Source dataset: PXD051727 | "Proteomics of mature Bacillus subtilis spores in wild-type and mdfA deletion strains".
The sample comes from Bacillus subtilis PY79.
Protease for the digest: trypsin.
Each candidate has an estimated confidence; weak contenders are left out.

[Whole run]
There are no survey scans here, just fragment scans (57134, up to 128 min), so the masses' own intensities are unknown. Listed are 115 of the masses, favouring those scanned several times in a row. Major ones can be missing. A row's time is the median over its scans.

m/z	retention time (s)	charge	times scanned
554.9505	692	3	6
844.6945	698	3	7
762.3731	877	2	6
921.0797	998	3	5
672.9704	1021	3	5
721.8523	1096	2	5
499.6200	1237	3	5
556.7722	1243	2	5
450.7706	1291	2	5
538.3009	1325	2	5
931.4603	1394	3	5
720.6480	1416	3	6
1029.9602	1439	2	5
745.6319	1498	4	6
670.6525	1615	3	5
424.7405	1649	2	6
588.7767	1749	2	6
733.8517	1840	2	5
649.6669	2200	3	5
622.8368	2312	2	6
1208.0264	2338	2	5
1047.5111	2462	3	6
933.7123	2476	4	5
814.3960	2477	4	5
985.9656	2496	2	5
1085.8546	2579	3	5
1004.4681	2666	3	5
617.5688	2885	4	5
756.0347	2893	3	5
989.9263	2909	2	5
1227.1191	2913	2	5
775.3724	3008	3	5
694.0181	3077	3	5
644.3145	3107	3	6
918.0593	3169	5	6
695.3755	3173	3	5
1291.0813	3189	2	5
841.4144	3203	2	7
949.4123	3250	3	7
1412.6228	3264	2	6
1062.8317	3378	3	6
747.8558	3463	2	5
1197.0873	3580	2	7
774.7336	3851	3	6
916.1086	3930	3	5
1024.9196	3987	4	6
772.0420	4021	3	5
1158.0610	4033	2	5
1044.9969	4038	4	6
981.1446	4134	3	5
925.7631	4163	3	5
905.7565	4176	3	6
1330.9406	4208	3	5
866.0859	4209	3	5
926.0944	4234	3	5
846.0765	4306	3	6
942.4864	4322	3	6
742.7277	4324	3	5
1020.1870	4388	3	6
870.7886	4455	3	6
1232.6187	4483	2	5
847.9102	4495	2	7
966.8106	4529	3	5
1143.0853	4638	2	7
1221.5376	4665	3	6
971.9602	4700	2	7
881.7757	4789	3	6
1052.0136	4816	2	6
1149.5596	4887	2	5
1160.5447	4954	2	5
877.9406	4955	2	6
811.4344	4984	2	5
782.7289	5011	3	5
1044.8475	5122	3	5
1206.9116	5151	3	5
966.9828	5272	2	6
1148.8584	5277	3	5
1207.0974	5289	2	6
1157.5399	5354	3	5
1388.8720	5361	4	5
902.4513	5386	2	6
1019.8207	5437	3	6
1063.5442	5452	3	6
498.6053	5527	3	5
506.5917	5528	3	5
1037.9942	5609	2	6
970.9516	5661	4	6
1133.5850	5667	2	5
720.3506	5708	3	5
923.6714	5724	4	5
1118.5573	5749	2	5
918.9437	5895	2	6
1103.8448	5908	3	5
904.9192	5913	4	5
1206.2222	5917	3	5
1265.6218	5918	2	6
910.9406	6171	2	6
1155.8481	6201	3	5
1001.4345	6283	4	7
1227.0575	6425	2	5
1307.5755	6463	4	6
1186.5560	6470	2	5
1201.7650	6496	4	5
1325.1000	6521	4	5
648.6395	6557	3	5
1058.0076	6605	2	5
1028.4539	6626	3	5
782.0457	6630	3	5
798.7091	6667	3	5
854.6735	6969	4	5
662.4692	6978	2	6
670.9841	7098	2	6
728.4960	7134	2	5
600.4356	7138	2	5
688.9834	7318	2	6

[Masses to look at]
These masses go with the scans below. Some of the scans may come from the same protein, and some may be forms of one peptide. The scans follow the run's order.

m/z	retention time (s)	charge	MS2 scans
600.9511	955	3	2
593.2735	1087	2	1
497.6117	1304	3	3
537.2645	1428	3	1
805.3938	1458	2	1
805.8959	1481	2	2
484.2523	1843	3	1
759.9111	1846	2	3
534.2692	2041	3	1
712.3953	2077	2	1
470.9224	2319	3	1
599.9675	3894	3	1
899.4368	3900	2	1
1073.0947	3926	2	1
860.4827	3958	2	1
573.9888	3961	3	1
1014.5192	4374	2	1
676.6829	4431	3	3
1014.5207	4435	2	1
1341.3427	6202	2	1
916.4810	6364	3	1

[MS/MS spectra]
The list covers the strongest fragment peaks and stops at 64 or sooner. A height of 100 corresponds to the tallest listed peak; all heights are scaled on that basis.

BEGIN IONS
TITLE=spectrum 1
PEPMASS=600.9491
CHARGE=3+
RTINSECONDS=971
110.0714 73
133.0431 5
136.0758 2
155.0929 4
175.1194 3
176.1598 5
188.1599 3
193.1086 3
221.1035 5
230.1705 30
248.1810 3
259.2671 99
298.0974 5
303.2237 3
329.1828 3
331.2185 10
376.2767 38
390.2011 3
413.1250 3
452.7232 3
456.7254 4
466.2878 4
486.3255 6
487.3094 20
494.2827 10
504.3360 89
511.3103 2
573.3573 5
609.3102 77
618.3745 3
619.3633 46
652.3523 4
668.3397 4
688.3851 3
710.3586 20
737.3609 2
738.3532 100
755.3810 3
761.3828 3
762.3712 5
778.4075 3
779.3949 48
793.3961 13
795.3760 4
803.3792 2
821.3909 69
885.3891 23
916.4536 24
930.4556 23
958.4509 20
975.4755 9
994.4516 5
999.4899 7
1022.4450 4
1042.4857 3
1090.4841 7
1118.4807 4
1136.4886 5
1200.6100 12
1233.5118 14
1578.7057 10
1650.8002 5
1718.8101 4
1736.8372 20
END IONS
Possible sequences:
- [TMT6plex]-TYDEM[Oxidation]HC[Carbamidomethyl]N[Deamidated]QK[TMT6plex] [very high, 99%]
Assignments: 376.2767 [y1], 504.3360 [y2], 619.3633 [y3], 779.3949 [y4], 390.2011 [y4(2+)], 916.4536 [y5], 331.2185 [b1], 494.2827 [b2], 609.3102 [b3], 738.3532 [b4], 885.3891 [b5], 1022.4450 [b6], 486.3255 [y2-H2O], 487.3094 [y2-NH3], 761.3828 [y4-H2O], 762.3712 [y4-NH3], 999.4899 [y6-CH4SO], 821.3909 [b5-CH4SO], 958.4509 [b6-CH4SO], 1118.4807 [b7-CH4SO], 1233.5118 [b8-CH4SO], 303.2237 [a1], 466.2878 [a2], 710.3586 [a4], 994.4516 [a6], 298.0974 [internal-HC[Carbamidomethyl]], 413.1250 [internal-HC[Carbamidomethyl]N[Deamidated]], 110.0714 [Imm-H], 133.0431 [Imm-C(cam)], 136.0758 [Imm-Y], 230.1705 [tag ion]

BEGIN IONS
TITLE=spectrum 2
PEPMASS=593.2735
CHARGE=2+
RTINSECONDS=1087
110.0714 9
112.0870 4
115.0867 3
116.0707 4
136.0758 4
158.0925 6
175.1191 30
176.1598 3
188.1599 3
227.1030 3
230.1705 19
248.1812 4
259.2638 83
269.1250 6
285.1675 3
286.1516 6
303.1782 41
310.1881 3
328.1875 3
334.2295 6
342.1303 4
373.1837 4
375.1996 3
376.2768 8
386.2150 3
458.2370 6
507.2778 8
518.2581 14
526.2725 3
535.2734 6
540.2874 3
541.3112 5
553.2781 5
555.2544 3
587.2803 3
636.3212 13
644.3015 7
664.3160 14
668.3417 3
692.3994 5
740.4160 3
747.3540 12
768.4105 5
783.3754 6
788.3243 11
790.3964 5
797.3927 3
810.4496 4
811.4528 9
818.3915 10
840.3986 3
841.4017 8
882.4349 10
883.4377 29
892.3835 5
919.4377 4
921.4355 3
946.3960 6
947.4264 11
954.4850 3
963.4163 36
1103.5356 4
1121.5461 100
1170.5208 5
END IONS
Possible sequences:
- [TMT6plex]-SW[Dioxidation]EM[Oxidation]AER [very low, 30%]
- other [moderate, 70%]
Assignments: 175.1191 [y1], 375.1996 [y3], 535.2734 [b2], 664.3160 [b3], 158.0925 [y1-NH3], 286.1516 [y2-H2O], 458.2370 [y4-CH4SO], 587.2803 [y5-CH4SO], 747.3540 [b4-CH4SO], 818.3915 [b5-CH4SO], 947.4264 [b6-CH4SO], 507.2778 [a2], 636.3212 [a3], 112.0870 [Imm-R-NH3], 230.1705 [tag ion]

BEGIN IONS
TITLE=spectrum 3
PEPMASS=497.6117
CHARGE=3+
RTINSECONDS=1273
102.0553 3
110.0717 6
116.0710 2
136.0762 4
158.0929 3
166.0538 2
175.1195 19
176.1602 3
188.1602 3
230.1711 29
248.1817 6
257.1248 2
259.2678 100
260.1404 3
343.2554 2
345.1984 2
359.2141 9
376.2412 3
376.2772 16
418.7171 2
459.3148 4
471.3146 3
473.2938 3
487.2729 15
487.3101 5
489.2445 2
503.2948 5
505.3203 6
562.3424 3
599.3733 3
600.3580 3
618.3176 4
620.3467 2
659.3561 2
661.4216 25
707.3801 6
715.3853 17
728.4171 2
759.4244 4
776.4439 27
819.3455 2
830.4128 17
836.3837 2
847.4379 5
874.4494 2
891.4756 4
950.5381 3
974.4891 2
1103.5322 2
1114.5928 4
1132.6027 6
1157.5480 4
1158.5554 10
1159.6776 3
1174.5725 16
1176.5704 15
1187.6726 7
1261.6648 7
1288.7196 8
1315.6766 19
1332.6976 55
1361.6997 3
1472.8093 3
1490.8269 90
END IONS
Possible sequences:
- [TMT6plex]-EQLDDK[TMT6plex]ER [very high, 99%]
Assignments: 175.1195 [y1], 661.4216 [y3], 776.4439 [y4], 891.4756 [y5], 359.2141 [b1], 487.2729 [b2], 600.3580 [b3], 715.3853 [b4], 830.4128 [b5], 1187.6726 [b6], 158.0929 [y1-NH3], 759.4244 [y4-NH3], 874.4494 [y5-NH3], 1159.6776 [a6], 1490.8269 [prec], 102.0553 [Imm-E], 230.1711 [tag ion]

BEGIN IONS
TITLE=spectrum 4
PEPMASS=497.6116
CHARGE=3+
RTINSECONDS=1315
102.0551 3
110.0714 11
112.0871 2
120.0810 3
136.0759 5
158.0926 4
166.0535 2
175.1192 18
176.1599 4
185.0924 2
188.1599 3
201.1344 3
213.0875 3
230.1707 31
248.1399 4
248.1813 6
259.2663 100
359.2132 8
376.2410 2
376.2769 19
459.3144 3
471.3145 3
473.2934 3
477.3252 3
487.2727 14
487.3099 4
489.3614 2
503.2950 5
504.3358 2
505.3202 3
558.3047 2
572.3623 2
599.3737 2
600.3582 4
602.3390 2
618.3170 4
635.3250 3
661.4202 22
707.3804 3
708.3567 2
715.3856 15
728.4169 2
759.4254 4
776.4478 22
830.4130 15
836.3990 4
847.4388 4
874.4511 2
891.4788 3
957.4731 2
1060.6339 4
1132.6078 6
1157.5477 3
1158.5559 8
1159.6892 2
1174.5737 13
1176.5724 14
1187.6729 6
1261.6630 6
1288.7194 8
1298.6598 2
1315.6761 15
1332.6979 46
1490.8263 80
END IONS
The same precursor as scan 3. Shared peaks include that scan's b3, b4, b5, b6, y1, y3, y4 and y5.
Possible sequences:
- [TMT6plex]-EQLDDK[TMT6plex]ER [very high, 99%]
Assignments: 175.1192 [y1], 661.4202 [y3], 776.4478 [y4], 891.4788 [y5], 1132.6078 [y7], 359.2132 [b1], 487.2727 [b2], 600.3582 [b3], 715.3856 [b4], 830.4130 [b5], 1187.6729 [b6], 158.0926 [y1-NH3], 759.4254 [y4-NH3], 874.4511 [y5-NH3], 558.3047 [y7-NH3(2+)], 572.3623 [a3], 1490.8263 [prec], 602.3390 [internal-DK[TMT6plex]E], 102.0551 [Imm-E], 112.0871 [Imm-R-NH3], 230.1707 [tag ion]

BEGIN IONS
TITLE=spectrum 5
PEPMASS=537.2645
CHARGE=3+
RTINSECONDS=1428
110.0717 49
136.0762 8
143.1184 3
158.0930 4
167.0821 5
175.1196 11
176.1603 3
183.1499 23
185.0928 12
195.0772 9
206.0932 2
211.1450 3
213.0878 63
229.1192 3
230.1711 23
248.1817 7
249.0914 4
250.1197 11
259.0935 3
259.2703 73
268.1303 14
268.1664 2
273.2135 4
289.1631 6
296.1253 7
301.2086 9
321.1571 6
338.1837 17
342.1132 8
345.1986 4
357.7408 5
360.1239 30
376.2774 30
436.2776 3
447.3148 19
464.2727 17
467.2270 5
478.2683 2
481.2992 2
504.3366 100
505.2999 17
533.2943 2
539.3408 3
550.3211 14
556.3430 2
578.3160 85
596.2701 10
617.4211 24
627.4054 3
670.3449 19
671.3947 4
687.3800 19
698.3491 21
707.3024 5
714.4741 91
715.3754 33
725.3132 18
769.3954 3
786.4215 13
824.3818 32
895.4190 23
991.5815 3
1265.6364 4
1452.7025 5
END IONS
Possible sequences:
- [TMT6plex]-AYNHAVEEEYR [very high, 99%]
Assignments: 175.1196 [y1], 338.1837 [y2], 467.2270 [y3], 596.2701 [y4], 725.3132 [y5], 824.3818 [y6], 895.4190 [y7], 301.2086 [b1], 464.2727 [b2], 578.3160 [b3], 715.3754 [b4], 158.0930 [y1-NH3], 321.1571 [y2-NH3], 707.3024 [y5-H2O], 698.3491 [b4-NH3], 273.2135 [a1], 436.2776 [a2], 550.3211 [a3], 687.3800 [a4], 110.0717 [Imm-H], 136.0762 [Imm-Y], 230.1711 [tag ion]

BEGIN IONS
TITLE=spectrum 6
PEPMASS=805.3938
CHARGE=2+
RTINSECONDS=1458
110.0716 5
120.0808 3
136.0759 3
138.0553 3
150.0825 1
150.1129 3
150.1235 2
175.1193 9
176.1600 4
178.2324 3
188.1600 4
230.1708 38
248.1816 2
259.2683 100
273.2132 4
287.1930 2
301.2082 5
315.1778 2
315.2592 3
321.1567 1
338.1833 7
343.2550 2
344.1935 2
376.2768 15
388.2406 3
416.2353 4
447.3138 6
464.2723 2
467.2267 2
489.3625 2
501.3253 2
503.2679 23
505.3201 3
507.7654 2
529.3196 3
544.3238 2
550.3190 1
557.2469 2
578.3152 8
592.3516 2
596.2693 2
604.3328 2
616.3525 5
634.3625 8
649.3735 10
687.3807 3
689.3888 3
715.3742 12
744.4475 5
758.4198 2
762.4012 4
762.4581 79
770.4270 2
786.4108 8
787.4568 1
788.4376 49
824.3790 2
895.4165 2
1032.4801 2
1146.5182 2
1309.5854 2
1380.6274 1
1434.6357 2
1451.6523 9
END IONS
Same neutral mass as scan 5, at another charge. Recurring here: that scan's b3, b4, y1, y2, y3, y4, y6 and y7.
Possible sequences:
- [TMT6plex]-AYNHAVEEEYR [very high, 99%]
Assignments: 175.1193 [y1], 338.1833 [y2], 467.2267 [y3], 596.2693 [y4], 824.3790 [y6], 895.4165 [y7], 1032.4801 [y8], 1146.5182 [y9], 1309.5854 [y10], 301.2082 [b1], 464.2723 [b2], 578.3152 [b3], 715.3742 [b4], 786.4108 [b5], 507.7654 [b7(2+)], 321.1567 [y2-NH3], 273.2132 [a1], 550.3190 [a3], 687.3807 [a4], 758.4198 [a5], 110.0716 [Imm-H], 136.0759 [Imm-Y], 230.1708 [tag ion]

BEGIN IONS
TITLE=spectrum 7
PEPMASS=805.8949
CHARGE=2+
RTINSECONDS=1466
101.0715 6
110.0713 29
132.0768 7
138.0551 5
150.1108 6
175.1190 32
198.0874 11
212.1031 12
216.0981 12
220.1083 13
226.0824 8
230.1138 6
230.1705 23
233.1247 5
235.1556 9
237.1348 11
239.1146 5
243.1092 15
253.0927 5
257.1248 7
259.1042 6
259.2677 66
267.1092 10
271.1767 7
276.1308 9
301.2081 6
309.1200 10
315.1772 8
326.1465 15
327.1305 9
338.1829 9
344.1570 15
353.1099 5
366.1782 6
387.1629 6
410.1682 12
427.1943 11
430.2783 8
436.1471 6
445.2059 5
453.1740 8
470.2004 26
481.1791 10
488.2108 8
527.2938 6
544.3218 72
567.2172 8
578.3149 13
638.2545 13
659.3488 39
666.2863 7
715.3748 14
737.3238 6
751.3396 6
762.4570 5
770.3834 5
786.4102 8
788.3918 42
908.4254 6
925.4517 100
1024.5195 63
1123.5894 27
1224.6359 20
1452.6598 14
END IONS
Possible sequences:
- [TMT6plex]-AYNHAVEEEYR at M+1 [moderate, 80%]
- other [very low, 20%]
Assignments: 175.1190 [y1], 338.1829 [y2], 301.2081 [b1], 578.3149 [b3], 715.3748 [b4], 786.4102 [b5], 110.0713 [Imm-H], 230.1705 [tag ion]

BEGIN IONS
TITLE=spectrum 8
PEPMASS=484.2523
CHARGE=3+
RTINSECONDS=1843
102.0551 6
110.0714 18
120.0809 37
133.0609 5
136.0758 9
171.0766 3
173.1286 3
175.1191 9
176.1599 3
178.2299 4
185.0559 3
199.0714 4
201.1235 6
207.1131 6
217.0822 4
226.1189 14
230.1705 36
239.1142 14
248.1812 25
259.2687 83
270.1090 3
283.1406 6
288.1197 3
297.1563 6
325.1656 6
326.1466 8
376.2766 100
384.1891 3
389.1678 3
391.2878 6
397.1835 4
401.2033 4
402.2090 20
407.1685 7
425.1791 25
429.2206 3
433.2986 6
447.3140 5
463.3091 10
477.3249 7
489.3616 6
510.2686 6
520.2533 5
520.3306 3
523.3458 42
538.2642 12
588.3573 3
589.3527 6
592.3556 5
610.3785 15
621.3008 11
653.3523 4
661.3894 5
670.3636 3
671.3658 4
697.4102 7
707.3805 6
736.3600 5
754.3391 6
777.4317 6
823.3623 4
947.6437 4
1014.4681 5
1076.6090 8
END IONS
Possible sequences:
- HTGELTDSSFK[TMT6plex] [very high, 99%]
Assignments: 376.2766 [y1], 523.3458 [y2], 610.3785 [y3], 697.4102 [y4], 239.1142 [b2], 425.1791 [b4], 538.2642 [b5], 754.3391 [b7], 407.1685 [b4-H2O], 520.2533 [b5-H2O], 621.3008 [b6-H2O], 823.3623 [b8-H2O], 397.1835 [a4], 510.2686 [a5], 199.0714 [internal-TD-H2O], 217.0822 [internal-TD], 270.1090 [internal-TGE-H2O], 288.1197 [internal-TGE], 401.2033 [internal-TGEL], 102.0551 [Imm-E], 110.0714 [Imm-H], 120.0809 [Imm-F], 230.1705 [tag ion]

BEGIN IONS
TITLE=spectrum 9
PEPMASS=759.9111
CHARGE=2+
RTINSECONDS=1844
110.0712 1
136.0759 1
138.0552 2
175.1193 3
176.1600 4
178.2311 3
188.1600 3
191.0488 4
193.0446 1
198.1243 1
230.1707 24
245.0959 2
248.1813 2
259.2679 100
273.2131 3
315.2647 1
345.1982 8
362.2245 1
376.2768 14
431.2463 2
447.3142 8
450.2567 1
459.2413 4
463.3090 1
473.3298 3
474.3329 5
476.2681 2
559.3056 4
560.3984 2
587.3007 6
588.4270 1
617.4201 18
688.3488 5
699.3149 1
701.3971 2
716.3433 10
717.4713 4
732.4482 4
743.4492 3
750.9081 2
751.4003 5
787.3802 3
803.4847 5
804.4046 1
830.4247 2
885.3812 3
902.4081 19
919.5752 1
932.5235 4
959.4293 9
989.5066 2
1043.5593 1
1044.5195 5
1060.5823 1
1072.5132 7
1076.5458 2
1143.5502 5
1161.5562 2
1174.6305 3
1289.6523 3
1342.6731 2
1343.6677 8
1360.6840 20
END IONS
Possible sequences:
- [TMT6plex]-DNQEADGLAK[TMT6plex] [very high, 99%]
Assignments: 376.2768 [y1], 447.3142 [y2], 560.3984 [y3], 617.4201 [y4], 732.4482 [y5], 803.4847 [y6], 932.5235 [y7], 1060.5823 [y8], 1174.6305 [y9], 345.1982 [b1], 459.2413 [b2], 587.3007 [b3], 716.3433 [b4], 787.3802 [b5], 902.4081 [b6], 959.4293 [b7], 1072.5132 [b8], 1143.5502 [b9], 1043.5593 [y8-NH3], 699.3149 [b4-NH3], 885.3812 [b6-NH3], 431.2463 [a2], 559.3056 [a3], 688.3488 [a4], 1044.5195 [a8], 750.9081 [prec-H2O(2+)], 751.4003 [prec-NH3(2+)], 230.1707 [tag ion]

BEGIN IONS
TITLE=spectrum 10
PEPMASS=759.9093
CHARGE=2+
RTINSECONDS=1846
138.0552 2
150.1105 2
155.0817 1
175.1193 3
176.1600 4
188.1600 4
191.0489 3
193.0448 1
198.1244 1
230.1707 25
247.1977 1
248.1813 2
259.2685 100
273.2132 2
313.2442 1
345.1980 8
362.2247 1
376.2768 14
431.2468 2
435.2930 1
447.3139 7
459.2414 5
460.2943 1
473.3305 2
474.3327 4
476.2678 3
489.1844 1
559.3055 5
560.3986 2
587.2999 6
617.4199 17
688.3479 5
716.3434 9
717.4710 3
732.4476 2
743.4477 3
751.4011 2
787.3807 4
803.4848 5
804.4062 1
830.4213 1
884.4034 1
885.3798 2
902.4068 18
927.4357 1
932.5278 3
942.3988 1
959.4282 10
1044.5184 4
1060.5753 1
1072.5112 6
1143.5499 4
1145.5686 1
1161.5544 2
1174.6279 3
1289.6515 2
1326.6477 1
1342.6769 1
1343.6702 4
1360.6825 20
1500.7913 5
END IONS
The same precursor as scan 9 and at about the same time. Recurring here: scan 9's y1, y2, y3, y4, y5, y6, y7 and y9.
Possible sequences:
- [TMT6plex]-DNQEADGLAK[TMT6plex] [very high, 99%]
Assignments: 376.2768 [y1], 447.3139 [y2], 560.3986 [y3], 617.4199 [y4], 732.4476 [y5], 803.4848 [y6], 932.5278 [y7], 1174.6279 [y9], 345.1980 [b1], 459.2414 [b2], 587.2999 [b3], 716.3434 [b4], 787.3807 [b5], 902.4068 [b6], 959.4282 [b7], 1072.5112 [b8], 1143.5499 [b9], 884.4034 [b6-H2O], 885.3798 [b6-NH3], 942.3988 [b7-NH3], 431.2468 [a2], 559.3055 [a3], 688.3479 [a4], 1044.5184 [a8], 751.4011 [prec-NH3(2+)], 230.1707 [tag ion]

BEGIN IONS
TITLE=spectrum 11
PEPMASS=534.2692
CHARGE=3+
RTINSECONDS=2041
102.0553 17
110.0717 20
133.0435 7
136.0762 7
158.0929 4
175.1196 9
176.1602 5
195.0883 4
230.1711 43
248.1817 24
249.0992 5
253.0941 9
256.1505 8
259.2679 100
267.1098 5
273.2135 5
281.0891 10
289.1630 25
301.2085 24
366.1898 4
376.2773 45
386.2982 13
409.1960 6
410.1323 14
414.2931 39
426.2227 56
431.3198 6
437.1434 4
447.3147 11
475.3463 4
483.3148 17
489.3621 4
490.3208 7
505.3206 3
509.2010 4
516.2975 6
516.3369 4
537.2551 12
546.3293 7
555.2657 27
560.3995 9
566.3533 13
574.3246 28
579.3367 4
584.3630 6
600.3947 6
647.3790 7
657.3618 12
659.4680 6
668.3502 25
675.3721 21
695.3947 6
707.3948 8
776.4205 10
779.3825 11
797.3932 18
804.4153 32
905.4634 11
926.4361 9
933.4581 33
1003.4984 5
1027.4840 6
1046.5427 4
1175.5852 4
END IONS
Possible sequences:
- [TMT6plex]-AIC[Carbamidomethyl]TEELEHGGR [very high, 99%]
Assignments: 175.1196 [y1], 289.1630 [y3], 426.2227 [y4], 555.2657 [y5], 668.3502 [y6], 797.3932 [y7], 926.4361 [y8], 1027.4840 [y9], 301.2085 [b1], 414.2931 [b2], 574.3246 [b3], 675.3721 [b4], 804.4153 [b5], 933.4581 [b6], 1046.5427 [b7], 1175.5852 [b8], 158.0929 [y1-NH3], 409.1960 [y4-NH3], 537.2551 [y5-H2O], 779.3825 [y7-H2O], 657.3618 [b4-H2O], 273.2135 [a1], 386.2982 [a2], 546.3293 [a3], 647.3790 [a4], 776.4205 [a5], 905.4634 [a6], 195.0883 [internal-HG], 249.0992 [internal-EH-H2O], 267.1098 [internal-EH], 102.0553 [Imm-E], 110.0717 [Imm-H], 133.0435 [Imm-C(cam)], 230.1711 [tag ion]

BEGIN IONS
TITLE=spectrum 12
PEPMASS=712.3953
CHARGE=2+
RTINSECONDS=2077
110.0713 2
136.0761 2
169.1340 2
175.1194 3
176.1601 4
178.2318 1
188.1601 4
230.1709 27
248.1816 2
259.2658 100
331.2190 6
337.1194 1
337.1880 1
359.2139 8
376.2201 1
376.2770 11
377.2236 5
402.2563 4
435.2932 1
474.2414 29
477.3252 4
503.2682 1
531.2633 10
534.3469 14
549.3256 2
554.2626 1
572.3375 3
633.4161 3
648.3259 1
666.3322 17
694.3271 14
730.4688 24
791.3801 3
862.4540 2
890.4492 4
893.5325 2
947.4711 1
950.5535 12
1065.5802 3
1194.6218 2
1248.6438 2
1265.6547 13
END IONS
Possible sequences:
- [TMT6plex]-EDGYPVGTK[TMT6plex] [very high, 99%]
Assignments: 376.2770 [y1], 477.3252 [y2], 534.3469 [y3], 633.4161 [y4], 730.4688 [y5], 893.5325 [y6], 950.5535 [y7], 1065.5802 [y8], 359.2139 [b1], 474.2414 [b2], 531.2633 [b3], 694.3271 [b4], 791.3801 [b5], 890.4492 [b6], 947.4711 [b7], 331.2190 [a1], 503.2682 [a3], 666.3322 [a4], 862.4540 [a6], 136.0761 [Imm-Y], 230.1709 [tag ion]

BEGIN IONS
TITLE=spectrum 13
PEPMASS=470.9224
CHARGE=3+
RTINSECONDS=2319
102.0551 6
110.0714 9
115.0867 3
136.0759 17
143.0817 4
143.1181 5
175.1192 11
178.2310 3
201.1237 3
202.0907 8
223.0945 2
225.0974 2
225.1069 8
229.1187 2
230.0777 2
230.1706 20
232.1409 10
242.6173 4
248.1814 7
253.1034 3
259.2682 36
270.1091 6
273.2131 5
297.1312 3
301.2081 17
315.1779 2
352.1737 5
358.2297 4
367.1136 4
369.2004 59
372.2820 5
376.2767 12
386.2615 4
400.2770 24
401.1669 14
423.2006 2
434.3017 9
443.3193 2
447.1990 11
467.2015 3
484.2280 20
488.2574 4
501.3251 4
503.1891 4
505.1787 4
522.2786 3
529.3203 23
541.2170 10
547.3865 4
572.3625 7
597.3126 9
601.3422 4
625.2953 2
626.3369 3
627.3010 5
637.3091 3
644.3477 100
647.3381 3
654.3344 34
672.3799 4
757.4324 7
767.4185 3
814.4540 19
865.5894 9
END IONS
Possible sequences:
- [TMT6plex]-AVEDLGLDHGR [very high, 99%]
Assignments: 175.1192 [y1], 232.1409 [y2], 369.2004 [y3], 484.2280 [y4], 242.6173 [y4(2+)], 597.3126 [y5], 654.3344 [y6], 767.4185 [y7], 301.2081 [b1], 400.2770 [b2], 529.3203 [b3], 644.3477 [b4], 757.4324 [b5], 814.4540 [b6], 352.1737 [y3-NH3], 467.2015 [y4-NH3], 637.3091 [y6-NH3], 626.3369 [b4-H2O], 273.2131 [a1], 372.2820 [a2], 501.3251 [a3], 201.1237 [internal-VE-CO], 229.1187 [internal-VE], 423.2006 [internal-GLDH], 102.0551 [Imm-E], 110.0714 [Imm-H], 230.1706 [tag ion]

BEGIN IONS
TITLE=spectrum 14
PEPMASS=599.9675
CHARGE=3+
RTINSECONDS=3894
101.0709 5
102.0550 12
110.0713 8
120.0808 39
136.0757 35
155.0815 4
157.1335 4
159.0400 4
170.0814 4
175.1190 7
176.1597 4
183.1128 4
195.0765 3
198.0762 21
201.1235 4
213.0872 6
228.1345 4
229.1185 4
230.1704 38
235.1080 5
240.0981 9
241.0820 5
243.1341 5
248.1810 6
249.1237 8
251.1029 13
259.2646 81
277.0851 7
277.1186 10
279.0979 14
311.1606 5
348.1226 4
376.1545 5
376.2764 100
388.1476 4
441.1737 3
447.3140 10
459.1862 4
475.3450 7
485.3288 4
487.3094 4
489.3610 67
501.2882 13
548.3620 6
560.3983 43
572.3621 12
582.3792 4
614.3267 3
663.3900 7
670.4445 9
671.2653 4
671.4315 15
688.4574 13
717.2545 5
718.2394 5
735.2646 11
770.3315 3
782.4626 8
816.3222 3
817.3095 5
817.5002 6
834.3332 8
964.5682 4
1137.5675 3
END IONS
Possible sequences:
- TGNDAM[Oxidation]EVFEQALK[TMT6plex] [very high, 99%]
Assignments: 376.2764 [y1], 489.3610 [y2], 560.3983 [y3], 688.4574 [y4], 817.5002 [y5], 964.5682 [y6], 388.1476 [b4], 459.1862 [b5], 735.2646 [b7], 834.3332 [b8], 670.4445 [y4-H2O], 671.4315 [y4-NH3], 441.1737 [b5-H2O], 671.2653 [b7-CH4SO], 717.2545 [b7-H2O], 718.2394 [b7-NH3], 770.3315 [b8-CH4SO], 816.3222 [b8-H2O], 817.3095 [b8-NH3], 201.1235 [internal-EV-CO], 229.1185 [internal-EV], 249.1237 [internal-FE-CO], 277.0851 [internal-M[Oxidation]E], 277.1186 [internal-FE], 348.1226 [internal-AM[Oxidation]E], 376.1545 [internal-M[Oxidation]EV], 101.0709 [Imm-Q], 102.0550 [Imm-E], 120.0808 [Imm-F], 230.1704 [tag ion]

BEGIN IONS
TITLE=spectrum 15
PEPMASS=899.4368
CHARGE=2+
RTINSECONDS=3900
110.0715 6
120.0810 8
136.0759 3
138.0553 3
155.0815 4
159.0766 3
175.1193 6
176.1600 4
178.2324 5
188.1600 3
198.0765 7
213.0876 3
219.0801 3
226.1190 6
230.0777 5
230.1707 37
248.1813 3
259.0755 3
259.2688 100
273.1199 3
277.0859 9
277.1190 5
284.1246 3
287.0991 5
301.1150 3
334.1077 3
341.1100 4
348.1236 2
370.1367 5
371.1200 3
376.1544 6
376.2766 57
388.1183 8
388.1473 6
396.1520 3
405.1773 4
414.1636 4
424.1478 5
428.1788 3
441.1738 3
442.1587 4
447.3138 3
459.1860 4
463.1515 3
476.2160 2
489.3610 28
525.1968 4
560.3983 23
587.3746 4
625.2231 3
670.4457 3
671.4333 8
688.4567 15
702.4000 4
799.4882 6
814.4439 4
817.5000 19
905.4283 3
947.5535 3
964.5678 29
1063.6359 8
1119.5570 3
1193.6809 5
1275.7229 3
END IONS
The same neutral mass as scan 14, in a different charge state and at about the same time. Shared peaks include that scan's b4, b5, y1, y2, y3, y4, y5 and y6.
Possible sequences:
- TGNDAM[Oxidation]EVFEQALK[TMT6plex] [high, 90%]
Assignments: 376.2766 [y1], 489.3610 [y2], 560.3983 [y3], 688.4567 [y4], 817.5000 [y5], 964.5678 [y6], 1063.6359 [y7], 159.0766 [b2], 273.1199 [b3], 388.1473 [b4], 459.1860 [b5], 670.4457 [y4-H2O], 671.4333 [y4-NH3], 799.4882 [y5-H2O], 1275.7229 [y9-CH4SO], 370.1367 [b4-H2O], 371.1200 [b4-NH3], 441.1738 [b5-H2O], 442.1587 [b5-NH3], 219.0801 [internal-AM[Oxidation]], 230.0777 [internal-ND], 259.0755 [internal-M[Oxidation]E-H2O], 277.0859 [internal-M[Oxidation]E], 277.1190 [internal-FE], 287.0991 [internal-GND], 301.1150 [internal-NDA], 334.1077 [internal-DAM[Oxidation]], 348.1236 [internal-AM[Oxidation]E], 376.1544 [internal-M[Oxidation]EV], 405.1773 [internal-FEQ], 463.1515 [internal-DAM[Oxidation]E], 476.2160 [internal-FEQA], 120.0810 [Imm-F], 230.1707 [tag ion]

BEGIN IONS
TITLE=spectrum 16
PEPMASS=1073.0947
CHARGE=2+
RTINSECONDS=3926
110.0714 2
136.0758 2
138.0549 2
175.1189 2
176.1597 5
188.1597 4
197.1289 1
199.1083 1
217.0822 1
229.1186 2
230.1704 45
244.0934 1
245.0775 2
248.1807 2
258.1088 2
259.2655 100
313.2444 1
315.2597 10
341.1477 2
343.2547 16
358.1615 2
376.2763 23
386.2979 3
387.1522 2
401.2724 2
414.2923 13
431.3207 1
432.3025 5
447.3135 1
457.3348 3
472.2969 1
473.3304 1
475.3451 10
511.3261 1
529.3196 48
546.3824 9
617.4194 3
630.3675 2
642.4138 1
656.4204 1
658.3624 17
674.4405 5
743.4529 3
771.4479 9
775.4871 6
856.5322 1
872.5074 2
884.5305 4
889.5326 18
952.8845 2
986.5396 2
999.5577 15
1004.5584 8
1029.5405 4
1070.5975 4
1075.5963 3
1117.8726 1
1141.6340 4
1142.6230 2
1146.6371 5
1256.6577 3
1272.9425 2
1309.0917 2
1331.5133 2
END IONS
Possible sequences:
- [TMT6plex]-LAN[Deamidated]EILDAAN[Deamidated]NTGAAVK[TMT6plex] [very high, 99%]
Assignments: 376.2763 [y1], 475.3451 [y2], 546.3824 [y3], 617.4194 [y4], 674.4405 [y5], 775.4871 [y6], 889.5326 [y7], 1004.5584 [y8], 1075.5963 [y9], 1146.6371 [y10], 343.2547 [b1], 414.2923 [b2], 529.3196 [b3], 658.3624 [b4], 771.4479 [b5], 884.5305 [b6], 999.5577 [b7], 1070.5975 [b8], 1141.6340 [b9], 1256.6577 [b10], 457.3348 [y2-H2O], 872.5074 [y7-NH3], 986.5396 [y8-H2O], 315.2597 [a1], 386.2979 [a2], 630.3675 [a4], 743.4529 [a5], 856.5322 [a6], 217.0822 [internal-N[Deamidated]E-CO], 229.1186 [internal-LD], 245.0775 [internal-N[Deamidated]E], 258.1088 [internal-DAA], 358.1615 [internal-N[Deamidated]EI], 230.1704 [tag ion]

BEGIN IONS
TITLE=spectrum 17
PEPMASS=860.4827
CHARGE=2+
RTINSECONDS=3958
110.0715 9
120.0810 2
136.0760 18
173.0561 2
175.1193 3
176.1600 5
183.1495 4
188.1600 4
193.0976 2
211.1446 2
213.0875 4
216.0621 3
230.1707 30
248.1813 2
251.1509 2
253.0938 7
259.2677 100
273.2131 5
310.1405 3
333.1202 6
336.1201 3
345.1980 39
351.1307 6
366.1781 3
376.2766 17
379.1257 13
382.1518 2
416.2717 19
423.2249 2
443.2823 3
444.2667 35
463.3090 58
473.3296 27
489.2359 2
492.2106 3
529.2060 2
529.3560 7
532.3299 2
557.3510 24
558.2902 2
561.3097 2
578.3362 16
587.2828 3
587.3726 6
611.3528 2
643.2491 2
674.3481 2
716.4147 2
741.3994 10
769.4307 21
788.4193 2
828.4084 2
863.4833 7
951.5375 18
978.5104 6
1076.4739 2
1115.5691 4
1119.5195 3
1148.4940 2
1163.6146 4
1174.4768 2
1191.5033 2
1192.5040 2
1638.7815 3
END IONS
Possible sequences:
- [TMT6plex]-DVLPDPIYN[Deamidated]SK[TMT6plex] [very high, 99%]
Assignments: 376.2766 [y1], 463.3090 [y2], 578.3362 [y3], 741.3994 [y4], 951.5375 [y6], 1163.6146 [y8], 345.1980 [b1], 444.2667 [b2], 557.3510 [b3], 769.4307 [b5], 561.3097 [y3-NH3], 416.2717 [a2], 529.3560 [a3], 183.1495 [internal-LP-CO], 211.1446 [internal-LP], 213.0875 [internal-PD], 310.1405 [internal-PDP], 423.2249 [internal-LPDP], 489.2359 [internal-DPIY], 136.0760 [Imm-Y], 230.1707 [tag ion]

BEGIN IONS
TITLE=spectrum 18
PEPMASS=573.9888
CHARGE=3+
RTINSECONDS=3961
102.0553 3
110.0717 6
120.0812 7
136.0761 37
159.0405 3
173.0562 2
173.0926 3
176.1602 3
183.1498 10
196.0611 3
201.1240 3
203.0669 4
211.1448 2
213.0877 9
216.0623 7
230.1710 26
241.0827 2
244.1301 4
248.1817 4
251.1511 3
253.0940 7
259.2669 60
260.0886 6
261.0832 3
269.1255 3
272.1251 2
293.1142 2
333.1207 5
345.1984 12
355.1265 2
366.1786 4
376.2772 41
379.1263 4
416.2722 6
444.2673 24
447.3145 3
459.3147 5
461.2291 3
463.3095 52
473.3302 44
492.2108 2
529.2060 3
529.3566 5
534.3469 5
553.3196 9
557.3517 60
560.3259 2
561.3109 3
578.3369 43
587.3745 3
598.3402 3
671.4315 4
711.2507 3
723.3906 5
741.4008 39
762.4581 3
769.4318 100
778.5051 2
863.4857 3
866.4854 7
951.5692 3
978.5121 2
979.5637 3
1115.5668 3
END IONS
The same neutral mass as scan 17, at another charge and at about the same time. Recurring here: that scan's b1, b2, b3, b5, y1, y2, y3 and y4.
Possible sequences:
- [TMT6plex]-DVLPDPIYN[Deamidated]SK[TMT6plex] [very high, 99%]
Assignments: 376.2772 [y1], 463.3095 [y2], 578.3369 [y3], 741.4008 [y4], 345.1984 [b1], 444.2673 [b2], 557.3517 [b3], 769.4318 [b5], 866.4854 [b6], 979.5637 [b7], 560.3259 [y3-H2O], 561.3109 [y3-NH3], 723.3906 [y4-H2O], 416.2722 [a2], 529.3566 [a3], 951.5692 [a7], 183.1498 [internal-LP-CO], 203.0669 [internal-N[Deamidated]S], 211.1448 [internal-LP], 213.0877 [internal-PD], 136.0761 [Imm-Y], 230.1710 [tag ion]

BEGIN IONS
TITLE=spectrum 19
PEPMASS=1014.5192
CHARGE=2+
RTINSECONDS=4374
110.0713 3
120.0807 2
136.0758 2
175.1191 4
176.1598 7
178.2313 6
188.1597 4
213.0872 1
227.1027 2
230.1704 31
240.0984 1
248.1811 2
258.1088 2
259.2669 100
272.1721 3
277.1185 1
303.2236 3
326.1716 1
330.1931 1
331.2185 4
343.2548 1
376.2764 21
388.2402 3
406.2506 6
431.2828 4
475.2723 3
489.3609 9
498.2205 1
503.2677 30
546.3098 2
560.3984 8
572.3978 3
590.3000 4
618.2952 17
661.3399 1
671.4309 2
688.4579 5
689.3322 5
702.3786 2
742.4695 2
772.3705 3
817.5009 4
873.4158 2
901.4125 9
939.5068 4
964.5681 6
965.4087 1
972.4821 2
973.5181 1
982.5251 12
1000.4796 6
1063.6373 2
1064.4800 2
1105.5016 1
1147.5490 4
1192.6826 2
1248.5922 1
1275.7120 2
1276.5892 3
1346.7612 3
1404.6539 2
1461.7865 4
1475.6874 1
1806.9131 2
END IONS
Compared with scan 14, the neutral mass is about 230.14 Da heavier. The peaks in common include scan 14's y1, y2, y3, y4, y5 and y6. Shifted by that mass: scan 14's b4 to 618.2952, b5 to 689.3322, b7 to 965.4087, b8 to 1064.4800.
Possible sequences:
- [TMT6plex]-TGN[Deamidated]DAM[Oxidation]EVFEQALK[TMT6plex] [very high, 99%]
Assignments: 376.2764 [y1], 489.3609 [y2], 560.3984 [y3], 688.4579 [y4], 817.5009 [y5], 964.5681 [y6], 1063.6373 [y7], 1192.6826 [y8], 331.2185 [b1], 388.2402 [b2], 503.2677 [b3], 618.2952 [b4], 689.3322 [b5], 965.4087 [b7], 1064.4800 [b8], 671.4309 [y4-NH3], 1275.7120 [y9-CH4SO], 1346.7612 [y10-CH4SO], 1461.7865 [y11-CH4SO], 772.3705 [b6-CH4SO], 901.4125 [b7-CH4SO], 1000.4796 [b8-CH4SO], 1147.5490 [b9-CH4SO], 1276.5892 [b10-CH4SO], 1404.6539 [b11-CH4SO], 1475.6874 [b12-CH4SO], 303.2236 [a1], 475.2723 [a3], 590.3000 [a4], 661.3399 [a5], 982.5251 [prec-CH4SO(2+)], 120.0807 [Imm-F], 230.1704 [tag ion]

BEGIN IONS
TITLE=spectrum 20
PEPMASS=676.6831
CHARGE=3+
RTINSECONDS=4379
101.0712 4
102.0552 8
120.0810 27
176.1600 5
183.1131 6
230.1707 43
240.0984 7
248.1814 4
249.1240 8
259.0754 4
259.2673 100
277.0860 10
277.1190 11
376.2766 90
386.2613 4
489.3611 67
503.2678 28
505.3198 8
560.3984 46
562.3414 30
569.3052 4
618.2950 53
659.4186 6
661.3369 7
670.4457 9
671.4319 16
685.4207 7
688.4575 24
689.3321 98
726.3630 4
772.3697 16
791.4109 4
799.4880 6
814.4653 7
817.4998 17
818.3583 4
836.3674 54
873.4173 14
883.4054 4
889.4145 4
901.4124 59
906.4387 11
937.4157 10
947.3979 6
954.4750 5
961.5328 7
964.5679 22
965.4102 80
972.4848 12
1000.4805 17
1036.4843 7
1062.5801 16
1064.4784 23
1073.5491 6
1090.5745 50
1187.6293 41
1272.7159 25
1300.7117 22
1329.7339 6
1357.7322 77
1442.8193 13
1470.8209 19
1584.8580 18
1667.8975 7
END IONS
Same neutral mass as scan 19, at another charge and at about the same time. Shared peaks include scan 19's b7, b8, y1, y2, y3, y4, y5 and y6.
Possible sequences:
- [TMT6plex]-TGN[Deamidated]DAM[Oxidation]EVFEQALK[TMT6plex] [high, 95%]
Assignments: 376.2766 [y1], 489.3611 [y2], 560.3984 [y3], 688.4575 [y4], 817.4998 [y5], 964.5679 [y6], 503.2678 [b3], 618.2950 [b4], 689.3321 [b5], 836.3674 [b6], 965.4102 [b7], 1064.4784 [b8], 670.4457 [y4-H2O], 671.4319 [y4-NH3], 799.4880 [y5-H2O], 772.3697 [b6-CH4SO], 818.3583 [b6-H2O], 901.4124 [b7-CH4SO], 947.3979 [b7-H2O], 1000.4805 [b8-CH4SO], 661.3369 [a5], 937.4157 [a7], 1036.4843 [a8], 249.1240 [internal-FE-CO], 259.0754 [internal-M[Oxidation]E-H2O], 277.0860 [internal-M[Oxidation]E], 277.1190 [internal-FE], 101.0712 [Imm-Q], 102.0552 [Imm-E], 120.0810 [Imm-F], 230.1707 [tag ion]

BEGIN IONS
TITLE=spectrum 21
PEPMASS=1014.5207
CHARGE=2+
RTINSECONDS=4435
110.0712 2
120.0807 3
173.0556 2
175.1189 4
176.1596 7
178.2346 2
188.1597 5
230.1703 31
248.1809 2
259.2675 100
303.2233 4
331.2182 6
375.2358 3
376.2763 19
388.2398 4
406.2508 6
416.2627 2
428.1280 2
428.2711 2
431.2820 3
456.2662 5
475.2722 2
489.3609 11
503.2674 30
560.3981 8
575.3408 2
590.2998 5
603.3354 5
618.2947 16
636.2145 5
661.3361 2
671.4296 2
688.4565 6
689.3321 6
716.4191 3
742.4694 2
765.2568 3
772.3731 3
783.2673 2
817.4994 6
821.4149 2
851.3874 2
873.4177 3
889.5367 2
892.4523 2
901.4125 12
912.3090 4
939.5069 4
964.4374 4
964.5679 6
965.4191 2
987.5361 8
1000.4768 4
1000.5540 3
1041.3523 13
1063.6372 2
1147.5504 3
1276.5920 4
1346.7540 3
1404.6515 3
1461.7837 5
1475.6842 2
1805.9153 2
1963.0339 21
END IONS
Same neutral mass as scan 20, at another charge. The peaks in common include scan 20's b5, b7, y1, y2, y3, y4, y5 and y6.
Possible sequences:
- [TMT6plex]-TGN[Deamidated]DAM[Oxidation]EVFEQALK[TMT6plex] [very high, 99%]
Assignments: 376.2763 [y1], 489.3609 [y2], 560.3981 [y3], 688.4565 [y4], 817.4994 [y5], 964.5679 [y6], 1063.6372 [y7], 331.2182 [b1], 388.2398 [b2], 503.2674 [b3], 618.2947 [b4], 689.3321 [b5], 965.4191 [b7], 671.4296 [y4-NH3], 1346.7540 [y10-CH4SO], 1461.7837 [y11-CH4SO], 772.3731 [b6-CH4SO], 901.4125 [b7-CH4SO], 1000.4768 [b8-CH4SO], 1147.5504 [b9-CH4SO], 1276.5920 [b10-CH4SO], 1404.6515 [b11-CH4SO], 1475.6842 [b12-CH4SO], 303.2233 [a1], 475.2722 [a3], 590.2998 [a4], 661.3361 [a5], 120.0807 [Imm-F], 230.1703 [tag ion]

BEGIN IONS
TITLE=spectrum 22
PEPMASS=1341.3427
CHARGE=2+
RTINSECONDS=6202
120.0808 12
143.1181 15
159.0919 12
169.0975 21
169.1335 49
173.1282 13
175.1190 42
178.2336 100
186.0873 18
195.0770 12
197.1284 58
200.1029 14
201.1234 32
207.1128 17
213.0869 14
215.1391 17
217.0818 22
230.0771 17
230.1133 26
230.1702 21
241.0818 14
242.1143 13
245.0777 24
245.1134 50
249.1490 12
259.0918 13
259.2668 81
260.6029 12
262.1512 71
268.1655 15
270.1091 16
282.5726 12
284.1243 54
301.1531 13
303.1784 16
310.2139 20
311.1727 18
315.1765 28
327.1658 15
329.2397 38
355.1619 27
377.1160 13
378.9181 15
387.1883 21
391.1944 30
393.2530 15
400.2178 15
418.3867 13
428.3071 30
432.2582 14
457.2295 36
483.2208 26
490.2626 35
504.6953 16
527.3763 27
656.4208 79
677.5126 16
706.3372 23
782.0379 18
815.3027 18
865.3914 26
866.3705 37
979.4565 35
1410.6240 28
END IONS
Possible sequences:
- [TMT6plex]-VVVK[TMT6plex]LLINARNSQHLHLIR [low, 60%]
- other [low, 40%]
Assignments: 175.1190 [y1], 329.2397 [b1], 428.3071 [b2], 527.3763 [b3], 230.1702 [tag ion]

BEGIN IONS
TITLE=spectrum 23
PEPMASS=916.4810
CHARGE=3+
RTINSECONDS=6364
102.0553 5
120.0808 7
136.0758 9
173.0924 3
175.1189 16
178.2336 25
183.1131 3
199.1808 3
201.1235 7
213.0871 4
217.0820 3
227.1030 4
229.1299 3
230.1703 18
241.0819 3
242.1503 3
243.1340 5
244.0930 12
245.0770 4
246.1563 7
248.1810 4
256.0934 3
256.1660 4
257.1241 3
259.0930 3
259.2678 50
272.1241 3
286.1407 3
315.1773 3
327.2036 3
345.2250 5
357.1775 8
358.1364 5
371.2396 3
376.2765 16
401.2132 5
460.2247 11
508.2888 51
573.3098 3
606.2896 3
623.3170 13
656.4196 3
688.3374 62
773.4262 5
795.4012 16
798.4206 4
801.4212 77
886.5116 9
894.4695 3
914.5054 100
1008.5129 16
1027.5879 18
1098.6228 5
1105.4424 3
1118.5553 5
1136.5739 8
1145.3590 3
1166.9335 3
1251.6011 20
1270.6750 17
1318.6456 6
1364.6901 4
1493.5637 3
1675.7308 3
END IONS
Possible sequences:
- [TMT6plex]-DDIDLLLAGDLLN[Deamidated]QNVTAN[Deamidated]YVAR [very high, 99%]
Assignments: 175.1189 [y1], 246.1563 [y2], 345.2250 [y3], 508.2888 [y4], 623.3170 [y5], 795.4012 [y7], 894.4695 [y8], 1008.5129 [y9], 1136.5739 [y10], 1251.6011 [y11], 1364.6901 [y12], 460.2247 [b2], 573.3098 [b3], 688.3374 [b4], 801.4212 [b5], 914.5054 [b6], 1027.5879 [b7], 1098.6228 [b8], 1270.6750 [b10], 229.1299 [y2-NH3], 606.2896 [y5-NH3], 1118.5553 [y10-H2O], 773.4262 [a5], 886.5116 [a6], 173.0924 [internal-TA], 183.1131 [internal-VT-H2O], 201.1235 [internal-VT], 242.1503 [internal-LAG], 244.0930 [internal-N[Deamidated]Q], 286.1407 [internal-GDL], 357.1775 [internal-LN[Deamidated]Q], 358.1364 [internal-N[Deamidated]QN], 136.0758 [Imm-Y], 230.1703 [tag ion]

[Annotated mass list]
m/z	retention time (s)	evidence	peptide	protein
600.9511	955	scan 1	[TMT6plex]-TYDEM[Oxidation]HC[Carbamidomethyl]N[Deamidated]QK[TMT6plex]	spoVAD
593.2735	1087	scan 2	[TMT6plex]-SW[Dioxidation]EM[Oxidation]AER (only a guess)	spoVAD, if the peptide is right
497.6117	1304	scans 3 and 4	[TMT6plex]-EQLDDK[TMT6plex]ER	queA
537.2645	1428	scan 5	[TMT6plex]-AYNHAVEEEYR	queA
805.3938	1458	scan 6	[TMT6plex]-AYNHAVEEEYR	queA
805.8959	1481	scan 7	[TMT6plex]-AYNHAVEEEYR at M+1 (uncertain)	queA, if the peptide is right
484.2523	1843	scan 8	HTGELTDSSFK[TMT6plex]	queA
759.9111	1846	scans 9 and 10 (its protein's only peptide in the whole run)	[TMT6plex]-DNQEADGLAK[TMT6plex]	ypeP (rests on one peptide)
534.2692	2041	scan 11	[TMT6plex]-AIC[Carbamidomethyl]TEELEHGGR	queA
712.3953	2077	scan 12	[TMT6plex]-EDGYPVGTK[TMT6plex]	spoVAD
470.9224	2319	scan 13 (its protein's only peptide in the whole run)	[TMT6plex]-AVEDLGLDHGR	ypuF (rests on one peptide)
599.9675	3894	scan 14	TGNDAM[Oxidation]EVFEQALK[TMT6plex]	rpsG
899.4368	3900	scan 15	TGNDAM[Oxidation]EVFEQALK[TMT6plex]	rpsG
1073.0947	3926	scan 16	[TMT6plex]-LAN[Deamidated]EILDAAN[Deamidated]NTGAAVK[TMT6plex]	rpsG
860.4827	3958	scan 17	[TMT6plex]-DVLPDPIYN[Deamidated]SK[TMT6plex]	rpsG
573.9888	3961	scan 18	[TMT6plex]-DVLPDPIYN[Deamidated]SK[TMT6plex]	rpsG
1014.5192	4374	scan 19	[TMT6plex]-TGN[Deamidated]DAM[Oxidation]EVFEQALK[TMT6plex]	rpsG
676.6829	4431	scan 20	[TMT6plex]-TGN[Deamidated]DAM[Oxidation]EVFEQALK[TMT6plex]	rpsG
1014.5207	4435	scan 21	[TMT6plex]-TGN[Deamidated]DAM[Oxidation]EVFEQALK[TMT6plex]	rpsG
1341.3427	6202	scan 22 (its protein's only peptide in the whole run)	[TMT6plex]-VVVK[TMT6plex]LLINARNSQHLHLIR (uncertain)	Phage protein (A0AAP1E3Z6), if the peptide is right (rests on one peptide)
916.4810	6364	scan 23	[TMT6plex]-DDIDLLLAGDLLN[Deamidated]QNVTAN[Deamidated]YVAR	spoVAD

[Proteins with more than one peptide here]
- Scans 1, 12 and 23: 3 peptides of Stage V sporulation protein AD (spoVAD, P40869). These scans cover residues 40-49, 75-97 and 249-257 of its 338 residues. Scan 2 may belong here too.
- Scans 3, 4, 5, 6, 8 and 11: 4 peptides of S-adenosylmethionine:tRNA ribosyltransferase-isomerase (queA, O32054). These scans cover residues 34-44, 117-128, 156-163 and 321-331 of its 342 residues. Scan 7 may belong here too.
- Scans 14, 15, 16, 17, 18, 19, 20 and 21: 3 peptides of Small ribosomal subunit protein uS7 (rpsG, P21469). These scans cover residues 11-21, 54-67 and 120-136 of its 156 residues.